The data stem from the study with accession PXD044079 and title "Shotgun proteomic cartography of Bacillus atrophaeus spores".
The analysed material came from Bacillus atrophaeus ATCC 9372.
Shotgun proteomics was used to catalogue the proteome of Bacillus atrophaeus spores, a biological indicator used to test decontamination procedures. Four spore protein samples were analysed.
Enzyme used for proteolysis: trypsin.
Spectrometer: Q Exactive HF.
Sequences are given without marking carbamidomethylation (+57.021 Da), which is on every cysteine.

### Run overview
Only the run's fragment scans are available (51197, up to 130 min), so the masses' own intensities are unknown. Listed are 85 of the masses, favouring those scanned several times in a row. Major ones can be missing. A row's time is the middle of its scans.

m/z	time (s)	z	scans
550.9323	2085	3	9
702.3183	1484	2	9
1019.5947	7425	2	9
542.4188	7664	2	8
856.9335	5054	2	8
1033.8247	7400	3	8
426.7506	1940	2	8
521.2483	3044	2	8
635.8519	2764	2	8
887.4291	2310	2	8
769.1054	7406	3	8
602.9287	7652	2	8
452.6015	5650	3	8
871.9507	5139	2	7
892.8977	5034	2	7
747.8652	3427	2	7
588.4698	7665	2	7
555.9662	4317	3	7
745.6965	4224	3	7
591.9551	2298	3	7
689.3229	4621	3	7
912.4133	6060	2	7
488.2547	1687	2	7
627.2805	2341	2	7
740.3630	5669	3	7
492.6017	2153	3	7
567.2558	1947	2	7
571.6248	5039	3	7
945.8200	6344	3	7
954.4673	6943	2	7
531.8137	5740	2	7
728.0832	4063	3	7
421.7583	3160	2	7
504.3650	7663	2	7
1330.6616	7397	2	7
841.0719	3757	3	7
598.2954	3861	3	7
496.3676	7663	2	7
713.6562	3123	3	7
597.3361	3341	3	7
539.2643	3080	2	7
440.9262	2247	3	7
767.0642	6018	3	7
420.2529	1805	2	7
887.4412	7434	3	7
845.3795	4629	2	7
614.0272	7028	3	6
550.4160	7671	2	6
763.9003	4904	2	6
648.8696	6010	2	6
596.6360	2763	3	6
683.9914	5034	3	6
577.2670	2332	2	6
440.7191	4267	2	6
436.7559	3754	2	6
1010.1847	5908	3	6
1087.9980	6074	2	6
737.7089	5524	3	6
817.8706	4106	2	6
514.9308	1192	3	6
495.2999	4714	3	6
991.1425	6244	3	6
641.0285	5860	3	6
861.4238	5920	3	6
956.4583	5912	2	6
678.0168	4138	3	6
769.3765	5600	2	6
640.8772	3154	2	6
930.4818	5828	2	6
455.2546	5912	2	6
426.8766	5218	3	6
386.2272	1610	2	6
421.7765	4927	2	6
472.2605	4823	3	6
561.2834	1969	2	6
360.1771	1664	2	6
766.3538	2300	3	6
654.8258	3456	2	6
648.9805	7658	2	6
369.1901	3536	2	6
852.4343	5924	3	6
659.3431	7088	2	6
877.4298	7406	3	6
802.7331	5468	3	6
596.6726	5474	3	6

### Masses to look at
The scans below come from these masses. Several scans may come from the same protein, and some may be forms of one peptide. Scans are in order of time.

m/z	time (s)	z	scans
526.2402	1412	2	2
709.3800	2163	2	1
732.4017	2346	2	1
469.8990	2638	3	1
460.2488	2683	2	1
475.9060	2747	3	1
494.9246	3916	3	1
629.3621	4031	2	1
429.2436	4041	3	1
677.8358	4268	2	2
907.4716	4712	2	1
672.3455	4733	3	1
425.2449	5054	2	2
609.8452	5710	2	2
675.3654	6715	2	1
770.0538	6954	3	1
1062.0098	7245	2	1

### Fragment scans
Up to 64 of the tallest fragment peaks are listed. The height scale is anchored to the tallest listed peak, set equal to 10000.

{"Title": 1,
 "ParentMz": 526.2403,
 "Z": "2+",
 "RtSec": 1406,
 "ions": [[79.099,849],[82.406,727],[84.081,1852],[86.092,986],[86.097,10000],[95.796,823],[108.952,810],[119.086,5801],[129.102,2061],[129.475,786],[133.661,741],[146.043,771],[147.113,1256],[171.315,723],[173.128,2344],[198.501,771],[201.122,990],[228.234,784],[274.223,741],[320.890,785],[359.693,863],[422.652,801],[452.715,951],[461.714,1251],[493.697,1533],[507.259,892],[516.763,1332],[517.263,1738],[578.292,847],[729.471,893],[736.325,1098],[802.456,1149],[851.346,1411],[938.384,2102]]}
Rank 1: LSDNDTQMK
Confidence: 0.99
From: Carboxy-terminal processing protease (BATR1942_08490, A0ABM5LXJ9)
Matched peaks: 147.113 y1; 507.259 y4; 736.325 y6; 851.346 y7; 938.384 y8; 201.122 b2; 129.102 y1-H2O; 173.128 a2; 84.081 Imm-K-NH3; 86.097 Imm-L/I

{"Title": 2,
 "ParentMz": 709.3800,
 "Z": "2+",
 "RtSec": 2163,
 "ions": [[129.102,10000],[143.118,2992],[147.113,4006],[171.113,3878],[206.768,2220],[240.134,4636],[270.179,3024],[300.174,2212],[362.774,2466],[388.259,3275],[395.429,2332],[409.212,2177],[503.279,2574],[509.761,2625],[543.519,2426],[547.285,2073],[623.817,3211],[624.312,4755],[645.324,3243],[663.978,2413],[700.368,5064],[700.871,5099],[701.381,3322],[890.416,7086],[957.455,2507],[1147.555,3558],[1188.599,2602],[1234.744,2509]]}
Rank 1: KTDDDKLVDGAIK
Confidence: 0.90
From: Carboxy-terminal processing protease (BATR1942_08490, A0ABM5LXJ9)
Matched peaks: 147.113 y1; 388.259 y4; 503.279 y5; 1188.599 y11; 645.324 y12²⁺; 129.102 y1-H2O; 700.368 precursor-H2O²⁺; 700.871 precursor-NH3²⁺

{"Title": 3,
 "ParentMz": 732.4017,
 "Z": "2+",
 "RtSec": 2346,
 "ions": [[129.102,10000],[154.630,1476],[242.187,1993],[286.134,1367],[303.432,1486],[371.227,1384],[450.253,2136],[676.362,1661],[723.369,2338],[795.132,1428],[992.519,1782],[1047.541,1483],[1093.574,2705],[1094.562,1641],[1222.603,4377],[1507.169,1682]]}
Rank 1: LKETGVLTGDTTTK
Confidence: 0.90
From: Carboxy-terminal processing protease (BATR1942_08490, A0ABM5LXJ9)
Matched peaks: 450.253 y4; 992.519 y10; 1093.574 y11; 1222.603 y12; 242.187 b2; 371.227 b3; 129.102 y1-H2O

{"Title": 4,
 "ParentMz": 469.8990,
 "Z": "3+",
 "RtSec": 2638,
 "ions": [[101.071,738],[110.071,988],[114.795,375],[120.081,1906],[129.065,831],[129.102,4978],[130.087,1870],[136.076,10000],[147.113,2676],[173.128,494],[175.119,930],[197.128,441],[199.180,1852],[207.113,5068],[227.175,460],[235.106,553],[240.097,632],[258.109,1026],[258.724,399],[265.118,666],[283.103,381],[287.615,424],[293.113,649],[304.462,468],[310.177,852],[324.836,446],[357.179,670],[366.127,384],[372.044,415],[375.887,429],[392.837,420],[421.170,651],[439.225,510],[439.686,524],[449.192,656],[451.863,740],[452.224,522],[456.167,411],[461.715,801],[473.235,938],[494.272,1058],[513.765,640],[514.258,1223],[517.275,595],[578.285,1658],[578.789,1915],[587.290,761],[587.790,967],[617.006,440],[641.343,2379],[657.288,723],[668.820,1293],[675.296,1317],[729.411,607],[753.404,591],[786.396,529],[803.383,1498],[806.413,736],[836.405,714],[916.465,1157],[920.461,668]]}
Rank 1: AYEQIKSDYYK
Confidence: 0.99
From: Carboxy-terminal processing protease (BATR1942_08490, A0ABM5LXJ9)
Matched peaks: 147.113 y1; 310.177 y2; 473.235 y3; 675.296 y5; 803.383 y6; 916.465 y7; 587.290 y9²⁺; 668.820 y10²⁺; 235.106 b2; 129.102 y1-H2O; 130.087 y1-NH3; 657.288 y5-H2O; 513.765 y8-H2O²⁺; 514.258 y8-NH3²⁺; 578.285 y9-H2O²⁺; 578.789 y9-NH3²⁺; 207.113 a2; 240.097 internal EQ-H2O; 258.109 internal EQ; 265.118 internal YE-CO; 293.113 internal YE; 366.127 internal SDY; 421.170 internal YEQ; 101.071 Imm-Q; 136.076 Imm-Y; 587.790 y9²⁺ M+1

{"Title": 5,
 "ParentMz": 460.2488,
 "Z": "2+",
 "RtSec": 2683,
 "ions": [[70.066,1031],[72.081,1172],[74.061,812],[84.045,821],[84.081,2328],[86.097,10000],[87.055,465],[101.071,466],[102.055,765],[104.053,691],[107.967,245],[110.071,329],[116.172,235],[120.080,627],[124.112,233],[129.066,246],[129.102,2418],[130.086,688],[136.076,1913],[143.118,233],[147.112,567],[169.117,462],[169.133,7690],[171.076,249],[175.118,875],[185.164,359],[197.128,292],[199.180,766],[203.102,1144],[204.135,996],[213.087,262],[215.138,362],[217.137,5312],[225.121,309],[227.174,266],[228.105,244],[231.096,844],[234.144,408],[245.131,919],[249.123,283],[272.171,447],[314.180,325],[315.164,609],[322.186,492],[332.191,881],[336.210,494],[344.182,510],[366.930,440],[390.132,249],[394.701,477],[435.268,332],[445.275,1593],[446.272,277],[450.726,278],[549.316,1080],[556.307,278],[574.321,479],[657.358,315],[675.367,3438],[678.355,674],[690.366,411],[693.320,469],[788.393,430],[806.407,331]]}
Rank 1: LMTELQGK
Confidence: 0.99
From: Carboxy-terminal processing protease (BATR1942_08490, A0ABM5LXJ9)
Matched peaks: 147.112 y1; 204.135 y2; 332.191 y3; 445.275 y4; 574.321 y5; 675.367 y6; 806.407 y7; 245.131 b2; 129.102 y1-H2O; 130.086 y1-NH3; 314.180 y3-H2O; 315.164 y3-NH3; 556.307 y5-H2O; 657.358 y6-H2O; 788.393 y7-H2O; 394.701 y7-H2O²⁺; 217.137 a2; 203.102 internal TE-CO; 213.087 internal TE-H2O; 231.096 internal TE; 344.182 internal TEL; 74.061 Imm-T; 84.045 Imm-E-H2O; 84.081 Imm-K-NH3; 86.097 Imm-L/I; 101.071 Imm-Q; 102.055 Imm-E; 104.053 Imm-M

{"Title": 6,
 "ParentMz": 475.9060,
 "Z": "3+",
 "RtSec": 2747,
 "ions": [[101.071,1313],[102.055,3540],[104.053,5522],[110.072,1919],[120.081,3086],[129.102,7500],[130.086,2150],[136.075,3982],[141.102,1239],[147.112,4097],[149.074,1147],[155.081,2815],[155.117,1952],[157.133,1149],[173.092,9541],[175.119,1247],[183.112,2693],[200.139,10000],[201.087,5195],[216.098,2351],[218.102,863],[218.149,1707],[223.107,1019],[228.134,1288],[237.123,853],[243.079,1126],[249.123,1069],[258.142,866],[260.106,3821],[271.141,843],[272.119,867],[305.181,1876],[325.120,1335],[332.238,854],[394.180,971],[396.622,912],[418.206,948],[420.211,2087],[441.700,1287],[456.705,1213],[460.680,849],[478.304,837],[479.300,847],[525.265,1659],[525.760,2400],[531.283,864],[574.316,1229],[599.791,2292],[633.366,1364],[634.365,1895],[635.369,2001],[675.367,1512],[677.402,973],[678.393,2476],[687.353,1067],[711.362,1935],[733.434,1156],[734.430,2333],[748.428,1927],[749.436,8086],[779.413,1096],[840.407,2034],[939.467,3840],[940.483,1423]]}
Rank 1: NIMQVEYKDGTK
Confidence: 0.99
From: Carboxy-terminal processing protease (BATR1942_08490, A0ABM5LXJ9)
Matched peaks: 147.112 y1; 305.181 y3; 420.211 y4; 711.362 y6; 840.407 y7; 939.467 y8; 599.791 y10²⁺; 228.134 b2; 129.102 y1-H2O; 130.086 y1-NH3; 531.283 y5-NH3; 525.265 y9-H2O²⁺; 525.760 y9-NH3²⁺; 200.139 a2; 101.071 Imm-Q; 102.055 Imm-E; 104.053 Imm-M; 136.075 Imm-Y

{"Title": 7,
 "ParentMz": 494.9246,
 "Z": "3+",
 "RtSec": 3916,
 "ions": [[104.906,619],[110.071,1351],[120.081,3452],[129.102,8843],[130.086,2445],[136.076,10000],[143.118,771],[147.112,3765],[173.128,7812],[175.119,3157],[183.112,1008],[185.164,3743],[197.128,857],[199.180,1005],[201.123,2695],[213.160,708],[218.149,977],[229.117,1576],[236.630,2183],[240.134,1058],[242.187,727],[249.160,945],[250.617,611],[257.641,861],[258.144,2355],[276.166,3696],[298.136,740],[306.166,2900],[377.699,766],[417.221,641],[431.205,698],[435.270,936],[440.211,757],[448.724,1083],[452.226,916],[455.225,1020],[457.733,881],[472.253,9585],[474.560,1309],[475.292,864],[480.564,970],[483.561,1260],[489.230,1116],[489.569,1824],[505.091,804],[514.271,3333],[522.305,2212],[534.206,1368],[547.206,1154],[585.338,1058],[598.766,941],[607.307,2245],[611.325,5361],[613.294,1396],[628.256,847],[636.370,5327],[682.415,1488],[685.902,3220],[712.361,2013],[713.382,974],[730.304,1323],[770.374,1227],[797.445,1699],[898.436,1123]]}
Rank 1: KISDYYQIPAER
Confidence: 0.99
From: Phosphatase (BATR1942_03195, A0ABN3Z705)
Matched peaks: 175.119 y1; 472.253 y4; 236.630 y4²⁺; 585.338 y5; 452.226 y11³⁺; 242.187 b2; 607.307 b5; 770.374 b6; 898.436 b7; 455.225 y4-NH3; 136.076 Imm-Y

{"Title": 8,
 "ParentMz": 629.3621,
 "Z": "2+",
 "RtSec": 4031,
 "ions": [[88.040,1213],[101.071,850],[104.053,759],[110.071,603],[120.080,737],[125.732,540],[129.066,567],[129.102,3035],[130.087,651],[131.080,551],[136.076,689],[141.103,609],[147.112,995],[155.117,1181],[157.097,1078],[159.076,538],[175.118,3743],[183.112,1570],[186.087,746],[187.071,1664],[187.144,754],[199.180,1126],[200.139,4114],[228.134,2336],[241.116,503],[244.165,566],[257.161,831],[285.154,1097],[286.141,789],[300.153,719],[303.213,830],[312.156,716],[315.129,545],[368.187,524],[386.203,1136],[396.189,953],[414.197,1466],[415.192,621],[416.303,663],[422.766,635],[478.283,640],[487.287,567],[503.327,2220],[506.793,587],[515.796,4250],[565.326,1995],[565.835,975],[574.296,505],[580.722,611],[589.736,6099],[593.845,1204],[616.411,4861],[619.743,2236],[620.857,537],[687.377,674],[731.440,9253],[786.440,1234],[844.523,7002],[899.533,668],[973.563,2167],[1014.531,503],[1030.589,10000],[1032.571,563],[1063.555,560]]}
Rank 1: AGVGEIDLSIKR
Confidence: 0.99
From: Carboxy-terminal processing protease (BATR1942_08490, A0ABM5LXJ9)
Matched peaks: 175.118 y1; 303.213 y2; 416.303 y3; 503.327 y4; 616.411 y5; 731.440 y6; 844.523 y7; 422.766 y7²⁺; 973.563 y8; 487.287 y8²⁺; 1030.589 y9; 515.796 y9²⁺; 565.326 y10²⁺; 593.845 y11²⁺; 129.066 b2; 228.134 b3; 285.154 b4; 414.197 b5; 478.283 y8-H2O²⁺; 506.793 y9-H2O²⁺; 396.189 b5-H2O; 101.071 a2; 200.139 a3; 257.161 a4; 386.203 a5; 129.102 internal GV-CO; 157.097 internal GV; 159.076 internal GE-CO; 187.071 internal GE; 286.141 internal VGE; 300.153 internal GEI; 88.040 Imm-D

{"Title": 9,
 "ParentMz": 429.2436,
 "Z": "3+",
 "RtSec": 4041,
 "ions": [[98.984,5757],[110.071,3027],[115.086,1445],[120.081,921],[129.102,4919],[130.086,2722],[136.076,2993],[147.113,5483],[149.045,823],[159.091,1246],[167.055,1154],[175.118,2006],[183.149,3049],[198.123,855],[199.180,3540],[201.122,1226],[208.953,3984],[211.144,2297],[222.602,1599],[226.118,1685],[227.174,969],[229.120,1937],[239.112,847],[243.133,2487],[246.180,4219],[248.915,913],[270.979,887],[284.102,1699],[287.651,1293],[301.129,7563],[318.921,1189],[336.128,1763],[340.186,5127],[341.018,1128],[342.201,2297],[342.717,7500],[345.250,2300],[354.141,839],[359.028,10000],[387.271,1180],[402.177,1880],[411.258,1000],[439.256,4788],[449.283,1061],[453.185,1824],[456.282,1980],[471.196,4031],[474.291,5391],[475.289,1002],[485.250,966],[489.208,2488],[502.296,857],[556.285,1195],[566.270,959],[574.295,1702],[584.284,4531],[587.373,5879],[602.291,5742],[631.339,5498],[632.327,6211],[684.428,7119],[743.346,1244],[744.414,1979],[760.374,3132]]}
Rank 1: YHTSLPLEVVK
Confidence: 0.99
From: Phosphatase (BATR1942_03195, A0ABN3Z705)
Matched peaks: 147.113 y1; 246.180 y2; 345.250 y3; 474.291 y4; 587.373 y5; 684.428 y6; 342.717 y6²⁺; 301.129 b2; 402.177 b3; 489.208 b4; 602.291 b5; 129.102 y1-H2O; 130.086 y1-NH3; 456.282 y4-H2O; 471.196 b4-H2O; 584.284 b5-H2O; 574.295 a5; 183.149 internal LP-CO; 201.122 internal SL; 211.144 internal LP; 229.120 internal EV; 239.112 internal HT; 243.133 internal LE; 340.186 internal PLE; 342.201 internal LEV; 411.258 internal SLPL; 439.256 internal PLEV; 110.071 Imm-H; 136.076 Imm-Y

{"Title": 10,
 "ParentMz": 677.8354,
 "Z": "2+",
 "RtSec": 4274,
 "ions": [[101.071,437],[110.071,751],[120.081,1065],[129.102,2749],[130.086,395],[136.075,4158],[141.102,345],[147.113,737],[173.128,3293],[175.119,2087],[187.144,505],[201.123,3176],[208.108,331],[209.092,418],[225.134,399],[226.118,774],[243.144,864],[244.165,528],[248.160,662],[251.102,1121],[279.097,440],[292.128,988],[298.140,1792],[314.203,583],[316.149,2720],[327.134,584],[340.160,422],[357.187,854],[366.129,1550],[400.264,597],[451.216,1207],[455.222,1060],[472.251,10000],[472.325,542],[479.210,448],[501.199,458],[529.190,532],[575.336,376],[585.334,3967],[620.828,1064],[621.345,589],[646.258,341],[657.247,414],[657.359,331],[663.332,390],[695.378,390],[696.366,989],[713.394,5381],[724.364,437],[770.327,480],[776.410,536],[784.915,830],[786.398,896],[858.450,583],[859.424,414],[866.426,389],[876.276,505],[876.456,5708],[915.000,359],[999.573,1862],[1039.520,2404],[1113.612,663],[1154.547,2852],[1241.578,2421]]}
Relative to scan 7, the neutral mass is about 128.10 Da lighter. The peaks in common include scan 7's y1, y4 and y5. Moved by the same mass: that scan's b5 to 479.210 (b4 here), b7 to 770.327 (b6 here).
Rank 1: ISDYYQIPAER
Confidence: 0.99
From: Phosphatase (BATR1942_03195, A0ABN3Z705)
Matched peaks: 175.119 y1; 472.251 y4; 585.334 y5; 713.394 y6; 876.456 y7; 1039.520 y8; 1154.547 y9; 1241.578 y10; 201.123 b2; 316.149 b3; 479.210 b4; 770.327 b6; 357.187 y3-H2O; 455.222 y4-NH3; 695.378 y6-H2O; 696.366 y6-NH3; 858.450 y7-H2O; 859.424 y7-NH3; 298.140 b3-H2O; 173.128 a2; 451.216 a4; 251.102 internal DY-CO; 279.097 internal DY; 292.128 internal YQ; 327.134 internal YY; 366.129 internal SDY; 529.190 internal SDYY; 101.071 Imm-Q; 136.075 Imm-Y

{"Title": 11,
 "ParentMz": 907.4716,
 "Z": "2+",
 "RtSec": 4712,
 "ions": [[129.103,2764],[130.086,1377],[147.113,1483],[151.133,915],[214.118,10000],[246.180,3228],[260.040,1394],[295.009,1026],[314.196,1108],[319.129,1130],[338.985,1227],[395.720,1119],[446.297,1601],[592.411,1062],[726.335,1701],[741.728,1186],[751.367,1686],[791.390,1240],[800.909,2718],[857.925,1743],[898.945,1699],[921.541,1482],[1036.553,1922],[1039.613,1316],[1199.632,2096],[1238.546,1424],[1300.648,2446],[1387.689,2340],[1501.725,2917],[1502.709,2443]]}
Rank 1: VNVNSTYDKAFETVVK
Confidence: 0.99
From: Carboxy-terminal processing protease (BATR1942_08490, A0ABM5LXJ9)
Matched peaks: 147.113 y1; 246.180 y2; 446.297 y4; 921.541 y8; 1036.553 y9; 1199.632 y10; 1300.648 y11; 1387.689 y12; 1501.725 y13; 751.367 y13²⁺; 800.909 y14²⁺; 857.925 y15²⁺; 214.118 b2; 129.103 y1-H2O; 130.086 y1-NH3; 726.335 b13-H2O²⁺; 898.945 precursor-NH3²⁺

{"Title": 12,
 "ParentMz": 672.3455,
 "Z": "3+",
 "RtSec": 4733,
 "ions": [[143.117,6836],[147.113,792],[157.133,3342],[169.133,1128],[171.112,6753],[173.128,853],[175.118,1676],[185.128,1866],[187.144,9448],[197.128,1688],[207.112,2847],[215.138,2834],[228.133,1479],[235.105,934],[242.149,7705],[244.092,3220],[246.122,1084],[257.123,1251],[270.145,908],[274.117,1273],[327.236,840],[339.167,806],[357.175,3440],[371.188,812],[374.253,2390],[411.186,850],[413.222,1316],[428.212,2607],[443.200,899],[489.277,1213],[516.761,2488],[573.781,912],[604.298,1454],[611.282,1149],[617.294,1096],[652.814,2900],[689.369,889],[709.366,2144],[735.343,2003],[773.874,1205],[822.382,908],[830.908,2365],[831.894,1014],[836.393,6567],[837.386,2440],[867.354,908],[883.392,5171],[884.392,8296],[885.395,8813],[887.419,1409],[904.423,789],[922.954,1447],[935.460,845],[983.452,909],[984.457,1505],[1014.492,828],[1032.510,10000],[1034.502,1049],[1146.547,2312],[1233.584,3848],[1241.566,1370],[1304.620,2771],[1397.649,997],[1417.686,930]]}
Rank 1: AVAINELASNPVTMDDARK
Confidence: 0.99
From: Octanoyltransferase LipM (lipM, A0ABN3ZFJ4)
Matched peaks: 147.113 y1; 374.253 y3; 489.277 y4; 604.298 y5; 735.343 y6; 836.393 y7; 935.460 y8; 1032.510 y9; 516.761 y9²⁺; 1146.547 y10; 573.781 y10²⁺; 1233.584 y11; 617.294 y11²⁺; 1304.620 y12; 652.814 y12²⁺; 1417.686 y13; 709.366 y13²⁺; 773.874 y14²⁺; 830.908 y15²⁺; 922.954 y17²⁺; 171.112 b2; 242.149 b3; 1014.492 y9-H2O; 822.382 y15-NH3²⁺; 143.117 a2; 157.133 internal AI-CO; 169.133 internal PV-CO; 185.128 internal AI; 197.128 internal PV; 228.133 internal IN; 244.092 internal NE; 339.167 internal INE-H2O; 357.175 internal INE; 428.212 internal AINE

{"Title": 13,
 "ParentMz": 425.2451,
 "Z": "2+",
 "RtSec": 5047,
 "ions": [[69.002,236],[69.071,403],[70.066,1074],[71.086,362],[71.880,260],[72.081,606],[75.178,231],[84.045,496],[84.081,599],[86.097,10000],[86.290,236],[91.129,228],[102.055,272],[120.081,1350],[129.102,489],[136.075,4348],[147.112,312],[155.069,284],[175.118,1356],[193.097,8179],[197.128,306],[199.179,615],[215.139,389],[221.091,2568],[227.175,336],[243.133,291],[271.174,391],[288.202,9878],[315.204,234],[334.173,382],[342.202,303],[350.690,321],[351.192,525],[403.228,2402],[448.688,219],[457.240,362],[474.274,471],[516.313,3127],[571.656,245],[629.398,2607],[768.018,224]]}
Rank 1: GYILDLR
Confidence: 0.98
From: Carboxy-terminal processing protease (BATR1942_08490, A0ABM5LXJ9)
Matched peaks: 175.118 y1; 288.202 y2; 403.228 y3; 516.313 y4; 629.398 y5; 315.204 y5²⁺; 221.091 b2; 334.173 b3; 271.174 y2-NH3; 193.097 a2; 199.179 internal IL-CO; 227.175 internal IL; 342.202 internal ILD; 86.097 Imm-L/I; 136.075 Imm-Y

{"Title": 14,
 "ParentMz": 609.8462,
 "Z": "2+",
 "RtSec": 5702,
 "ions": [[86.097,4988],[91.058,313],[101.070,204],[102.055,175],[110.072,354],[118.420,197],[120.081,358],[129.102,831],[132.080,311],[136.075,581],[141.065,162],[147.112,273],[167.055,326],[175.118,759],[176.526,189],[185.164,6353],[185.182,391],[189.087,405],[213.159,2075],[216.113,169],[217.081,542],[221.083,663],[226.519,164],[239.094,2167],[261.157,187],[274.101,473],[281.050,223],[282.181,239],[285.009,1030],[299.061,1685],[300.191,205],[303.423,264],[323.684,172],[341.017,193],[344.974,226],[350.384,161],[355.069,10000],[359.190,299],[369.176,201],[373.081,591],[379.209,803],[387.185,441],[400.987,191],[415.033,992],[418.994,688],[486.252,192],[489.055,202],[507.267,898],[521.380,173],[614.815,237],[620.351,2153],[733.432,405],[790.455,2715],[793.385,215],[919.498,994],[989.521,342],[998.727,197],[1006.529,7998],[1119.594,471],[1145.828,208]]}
Rank 1: VISEGILQGFR
Confidence: 0.99
From: Octanoyltransferase LipM (lipM, A0ABN3ZFJ4)
Matched peaks: 175.118 y1; 379.209 y3; 507.267 y4; 620.351 y5; 733.432 y6; 790.455 y7; 919.498 y8; 1006.529 y9; 213.159 b2; 300.191 b3; 486.252 b5; 282.181 b3-H2O; 185.164 a2; 189.087 internal SE-CO; 217.081 internal SE; 274.101 internal SEG; 387.185 internal ISEG; 86.097 Imm-L/I; 101.070 Imm-Q; 102.055 Imm-E; 120.081 Imm-F

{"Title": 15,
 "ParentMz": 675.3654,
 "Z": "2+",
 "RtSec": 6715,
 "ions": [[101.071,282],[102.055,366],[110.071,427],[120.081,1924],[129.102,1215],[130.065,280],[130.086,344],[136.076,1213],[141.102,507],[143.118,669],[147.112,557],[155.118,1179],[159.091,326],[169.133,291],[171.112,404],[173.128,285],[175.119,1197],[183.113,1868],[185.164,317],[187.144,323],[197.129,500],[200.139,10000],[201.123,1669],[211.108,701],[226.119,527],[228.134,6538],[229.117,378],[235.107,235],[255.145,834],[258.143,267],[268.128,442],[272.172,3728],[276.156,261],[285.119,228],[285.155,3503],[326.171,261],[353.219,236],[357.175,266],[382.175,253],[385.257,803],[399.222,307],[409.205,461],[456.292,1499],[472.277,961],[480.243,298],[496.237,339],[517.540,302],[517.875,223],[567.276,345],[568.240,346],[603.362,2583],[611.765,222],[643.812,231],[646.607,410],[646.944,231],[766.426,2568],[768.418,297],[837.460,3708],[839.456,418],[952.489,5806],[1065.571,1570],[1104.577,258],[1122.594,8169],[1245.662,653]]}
Rank 1: NLGLDAYFAIPR
Confidence: 0.99
From: Octanoyltransferase LipM (lipM, A0ABN3ZFJ4)
Matched peaks: 175.119 y1; 272.172 y2; 385.257 y3; 456.292 y4; 603.362 y5; 766.426 y6; 837.460 y7; 952.489 y8; 1065.571 y9; 1122.594 y10; 228.134 b2; 285.155 b3; 255.145 y2-NH3; 1104.577 y10-H2O; 211.108 b2-NH3; 268.128 b3-NH3; 496.237 b5-NH3; 567.276 b6-NH3; 200.139 a2; 143.118 internal LG-CO; 171.112 internal LG; 201.123 internal LD-CO; 229.117 internal LD; 235.107 internal AY; 357.175 internal GLDA; 382.175 internal AYF; 399.222 internal LGLD; 120.081 Imm-F; 136.076 Imm-Y

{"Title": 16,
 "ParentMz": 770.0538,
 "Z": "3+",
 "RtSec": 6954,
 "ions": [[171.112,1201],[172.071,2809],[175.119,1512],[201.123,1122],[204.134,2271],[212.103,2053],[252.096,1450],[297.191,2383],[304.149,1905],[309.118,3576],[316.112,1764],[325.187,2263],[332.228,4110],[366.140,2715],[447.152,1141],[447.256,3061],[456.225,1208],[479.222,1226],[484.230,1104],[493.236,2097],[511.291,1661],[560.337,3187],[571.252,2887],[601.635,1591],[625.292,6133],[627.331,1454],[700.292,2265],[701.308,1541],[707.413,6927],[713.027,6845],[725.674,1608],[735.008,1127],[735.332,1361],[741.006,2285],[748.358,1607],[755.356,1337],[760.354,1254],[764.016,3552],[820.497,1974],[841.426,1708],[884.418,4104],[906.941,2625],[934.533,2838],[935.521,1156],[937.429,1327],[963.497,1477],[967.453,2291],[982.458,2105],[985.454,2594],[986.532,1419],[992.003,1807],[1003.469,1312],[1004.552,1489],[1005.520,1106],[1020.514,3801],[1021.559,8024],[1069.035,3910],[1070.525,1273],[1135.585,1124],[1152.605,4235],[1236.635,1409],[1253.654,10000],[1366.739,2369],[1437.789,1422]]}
Rank 1: GNPGGLMDEAITMSNLFIDKGK
Confidence: 0.90
From: Carboxy-terminal processing protease (BATR1942_08490, A0ABM5LXJ9)
Matched peaks: 204.134 y2; 332.228 y3; 447.256 y4; 560.337 y5; 707.413 y6; 820.497 y7; 934.533 y8; 1021.559 y9; 511.291 y9²⁺; 1152.605 y10; 1253.654 y11; 627.331 y11²⁺; 1366.739 y12; 1437.789 y13; 841.426 y15²⁺; 906.941 y16²⁺; 963.497 y17²⁺; 992.003 y18²⁺; 1020.514 y19²⁺; 1069.035 y20²⁺; 713.027 y20³⁺; 172.071 b2; 1004.552 y9-NH3; 1135.585 y10-NH3; 1236.635 y11-NH3; 252.096 b3-NH3; 309.118 b4-NH3; 366.140 b5-NH3; 479.222 b6-NH3; 171.112 internal GL; 212.103 internal NP; 316.112 internal DEA; 325.187 internal PGGL; 447.152 internal MDEA; 456.225 internal PGGLM; 571.252 internal PGGLMD

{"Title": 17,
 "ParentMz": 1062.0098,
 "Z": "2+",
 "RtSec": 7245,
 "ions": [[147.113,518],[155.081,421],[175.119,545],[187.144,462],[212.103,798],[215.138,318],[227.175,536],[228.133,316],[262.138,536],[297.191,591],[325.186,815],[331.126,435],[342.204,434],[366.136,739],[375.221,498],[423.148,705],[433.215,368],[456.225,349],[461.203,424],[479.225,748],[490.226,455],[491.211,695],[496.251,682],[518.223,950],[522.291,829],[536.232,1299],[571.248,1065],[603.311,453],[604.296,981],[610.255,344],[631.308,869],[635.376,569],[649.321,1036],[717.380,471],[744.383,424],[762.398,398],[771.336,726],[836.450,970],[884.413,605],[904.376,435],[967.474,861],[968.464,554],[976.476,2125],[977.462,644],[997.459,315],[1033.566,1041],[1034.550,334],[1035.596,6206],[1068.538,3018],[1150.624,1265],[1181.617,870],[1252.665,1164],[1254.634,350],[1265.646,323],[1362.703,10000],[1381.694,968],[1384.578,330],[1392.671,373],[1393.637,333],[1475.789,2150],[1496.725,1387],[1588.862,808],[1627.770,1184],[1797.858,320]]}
Compared with scan 16, the neutral mass is about 185.13 Da lighter. Shifted by that mass: scan 16's y6 to 522.291 (y4 here), y7 to 635.376 (y5 here), y10 to 967.474 (y8 here), y11 to 1068.538 (y9 here), y12 to 1181.617 (y10 here).
Rank 1: GNPGGLMDEAITMSNLFIDK
Confidence: 0.99
From: Carboxy-terminal processing protease (BATR1942_08490, A0ABM5LXJ9)
Matched peaks: 147.113 y1; 262.138 y2; 375.221 y3; 522.291 y4; 635.376 y5; 836.450 y7; 967.474 y8; 1068.538 y9; 1181.617 y10; 1252.665 y11; 1381.694 y12; 1496.725 y13; 1627.770 y14; 1797.858 y16; 976.476 y18²⁺; 496.251 b6; 366.136 b5-NH3; 479.225 b6-NH3; 610.255 b7-NH3; 212.103 internal PGG; 228.133 internal GGL; 325.186 internal PGGL; 456.225 internal PGGLM

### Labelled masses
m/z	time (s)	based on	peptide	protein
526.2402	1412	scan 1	LSDNDTQMK	Carboxy-terminal processing protease (A0ABM5LXJ9)
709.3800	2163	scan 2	KTDDDKLVDGAIK	Carboxy-terminal processing protease (A0ABM5LXJ9)
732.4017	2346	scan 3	LKETGVLTGDTTTK	Carboxy-terminal processing protease (A0ABM5LXJ9)
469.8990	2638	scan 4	AYEQIKSDYYK	Carboxy-terminal processing protease (A0ABM5LXJ9)
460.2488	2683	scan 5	LMTELQGK	Carboxy-terminal processing protease (A0ABM5LXJ9)
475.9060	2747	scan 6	NIMQVEYKDGTK	Carboxy-terminal processing protease (A0ABM5LXJ9)
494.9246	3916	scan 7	KISDYYQIPAER	Phosphatase (A0ABN3Z705)
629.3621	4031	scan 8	AGVGEIDLSIKR	Carboxy-terminal processing protease (A0ABM5LXJ9)
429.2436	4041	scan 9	YHTSLPLEVVK	Phosphatase (A0ABN3Z705)
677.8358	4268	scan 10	ISDYYQIPAER	Phosphatase (A0ABN3Z705)
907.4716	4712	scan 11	VNVNSTYDKAFETVVK	Carboxy-terminal processing protease (A0ABM5LXJ9)
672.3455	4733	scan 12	AVAINELASNPVTMDDARK	lipM
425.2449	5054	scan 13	GYILDLR	Carboxy-terminal processing protease (A0ABM5LXJ9)
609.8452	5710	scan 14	VISEGILQGFR	lipM
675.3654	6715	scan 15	NLGLDAYFAIPR	lipM
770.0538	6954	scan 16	GNPGGLMDEAITMSNLFIDKGK	Carboxy-terminal processing protease (A0ABM5LXJ9)
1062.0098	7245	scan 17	GNPGGLMDEAITMSNLFIDK	Carboxy-terminal processing protease (A0ABM5LXJ9)

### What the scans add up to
- Scans 1, 2, 3, 4, 5, 6, 8, 11, 13, 16 and 17: 11 peptides of Carboxy-terminal processing protease (BATR1942_08490, A0ABM5LXJ9). These scans cover residues 50-73, 174-185, 232-272, 403-418 and 426-456 of its 466 residues.
- Scans 7, 9 and 10: 3 peptides of Phosphatase (BATR1942_03195, A0ABN3Z705). These scans cover residues 84-94 and 203-214 of its 270 residues.
- Scans 12, 14 and 15: 3 peptides of Octanoyltransferase LipM (lipM, A0ABN3ZFJ4). These scans cover residues 112-134 and 216-234 of its 278 residues.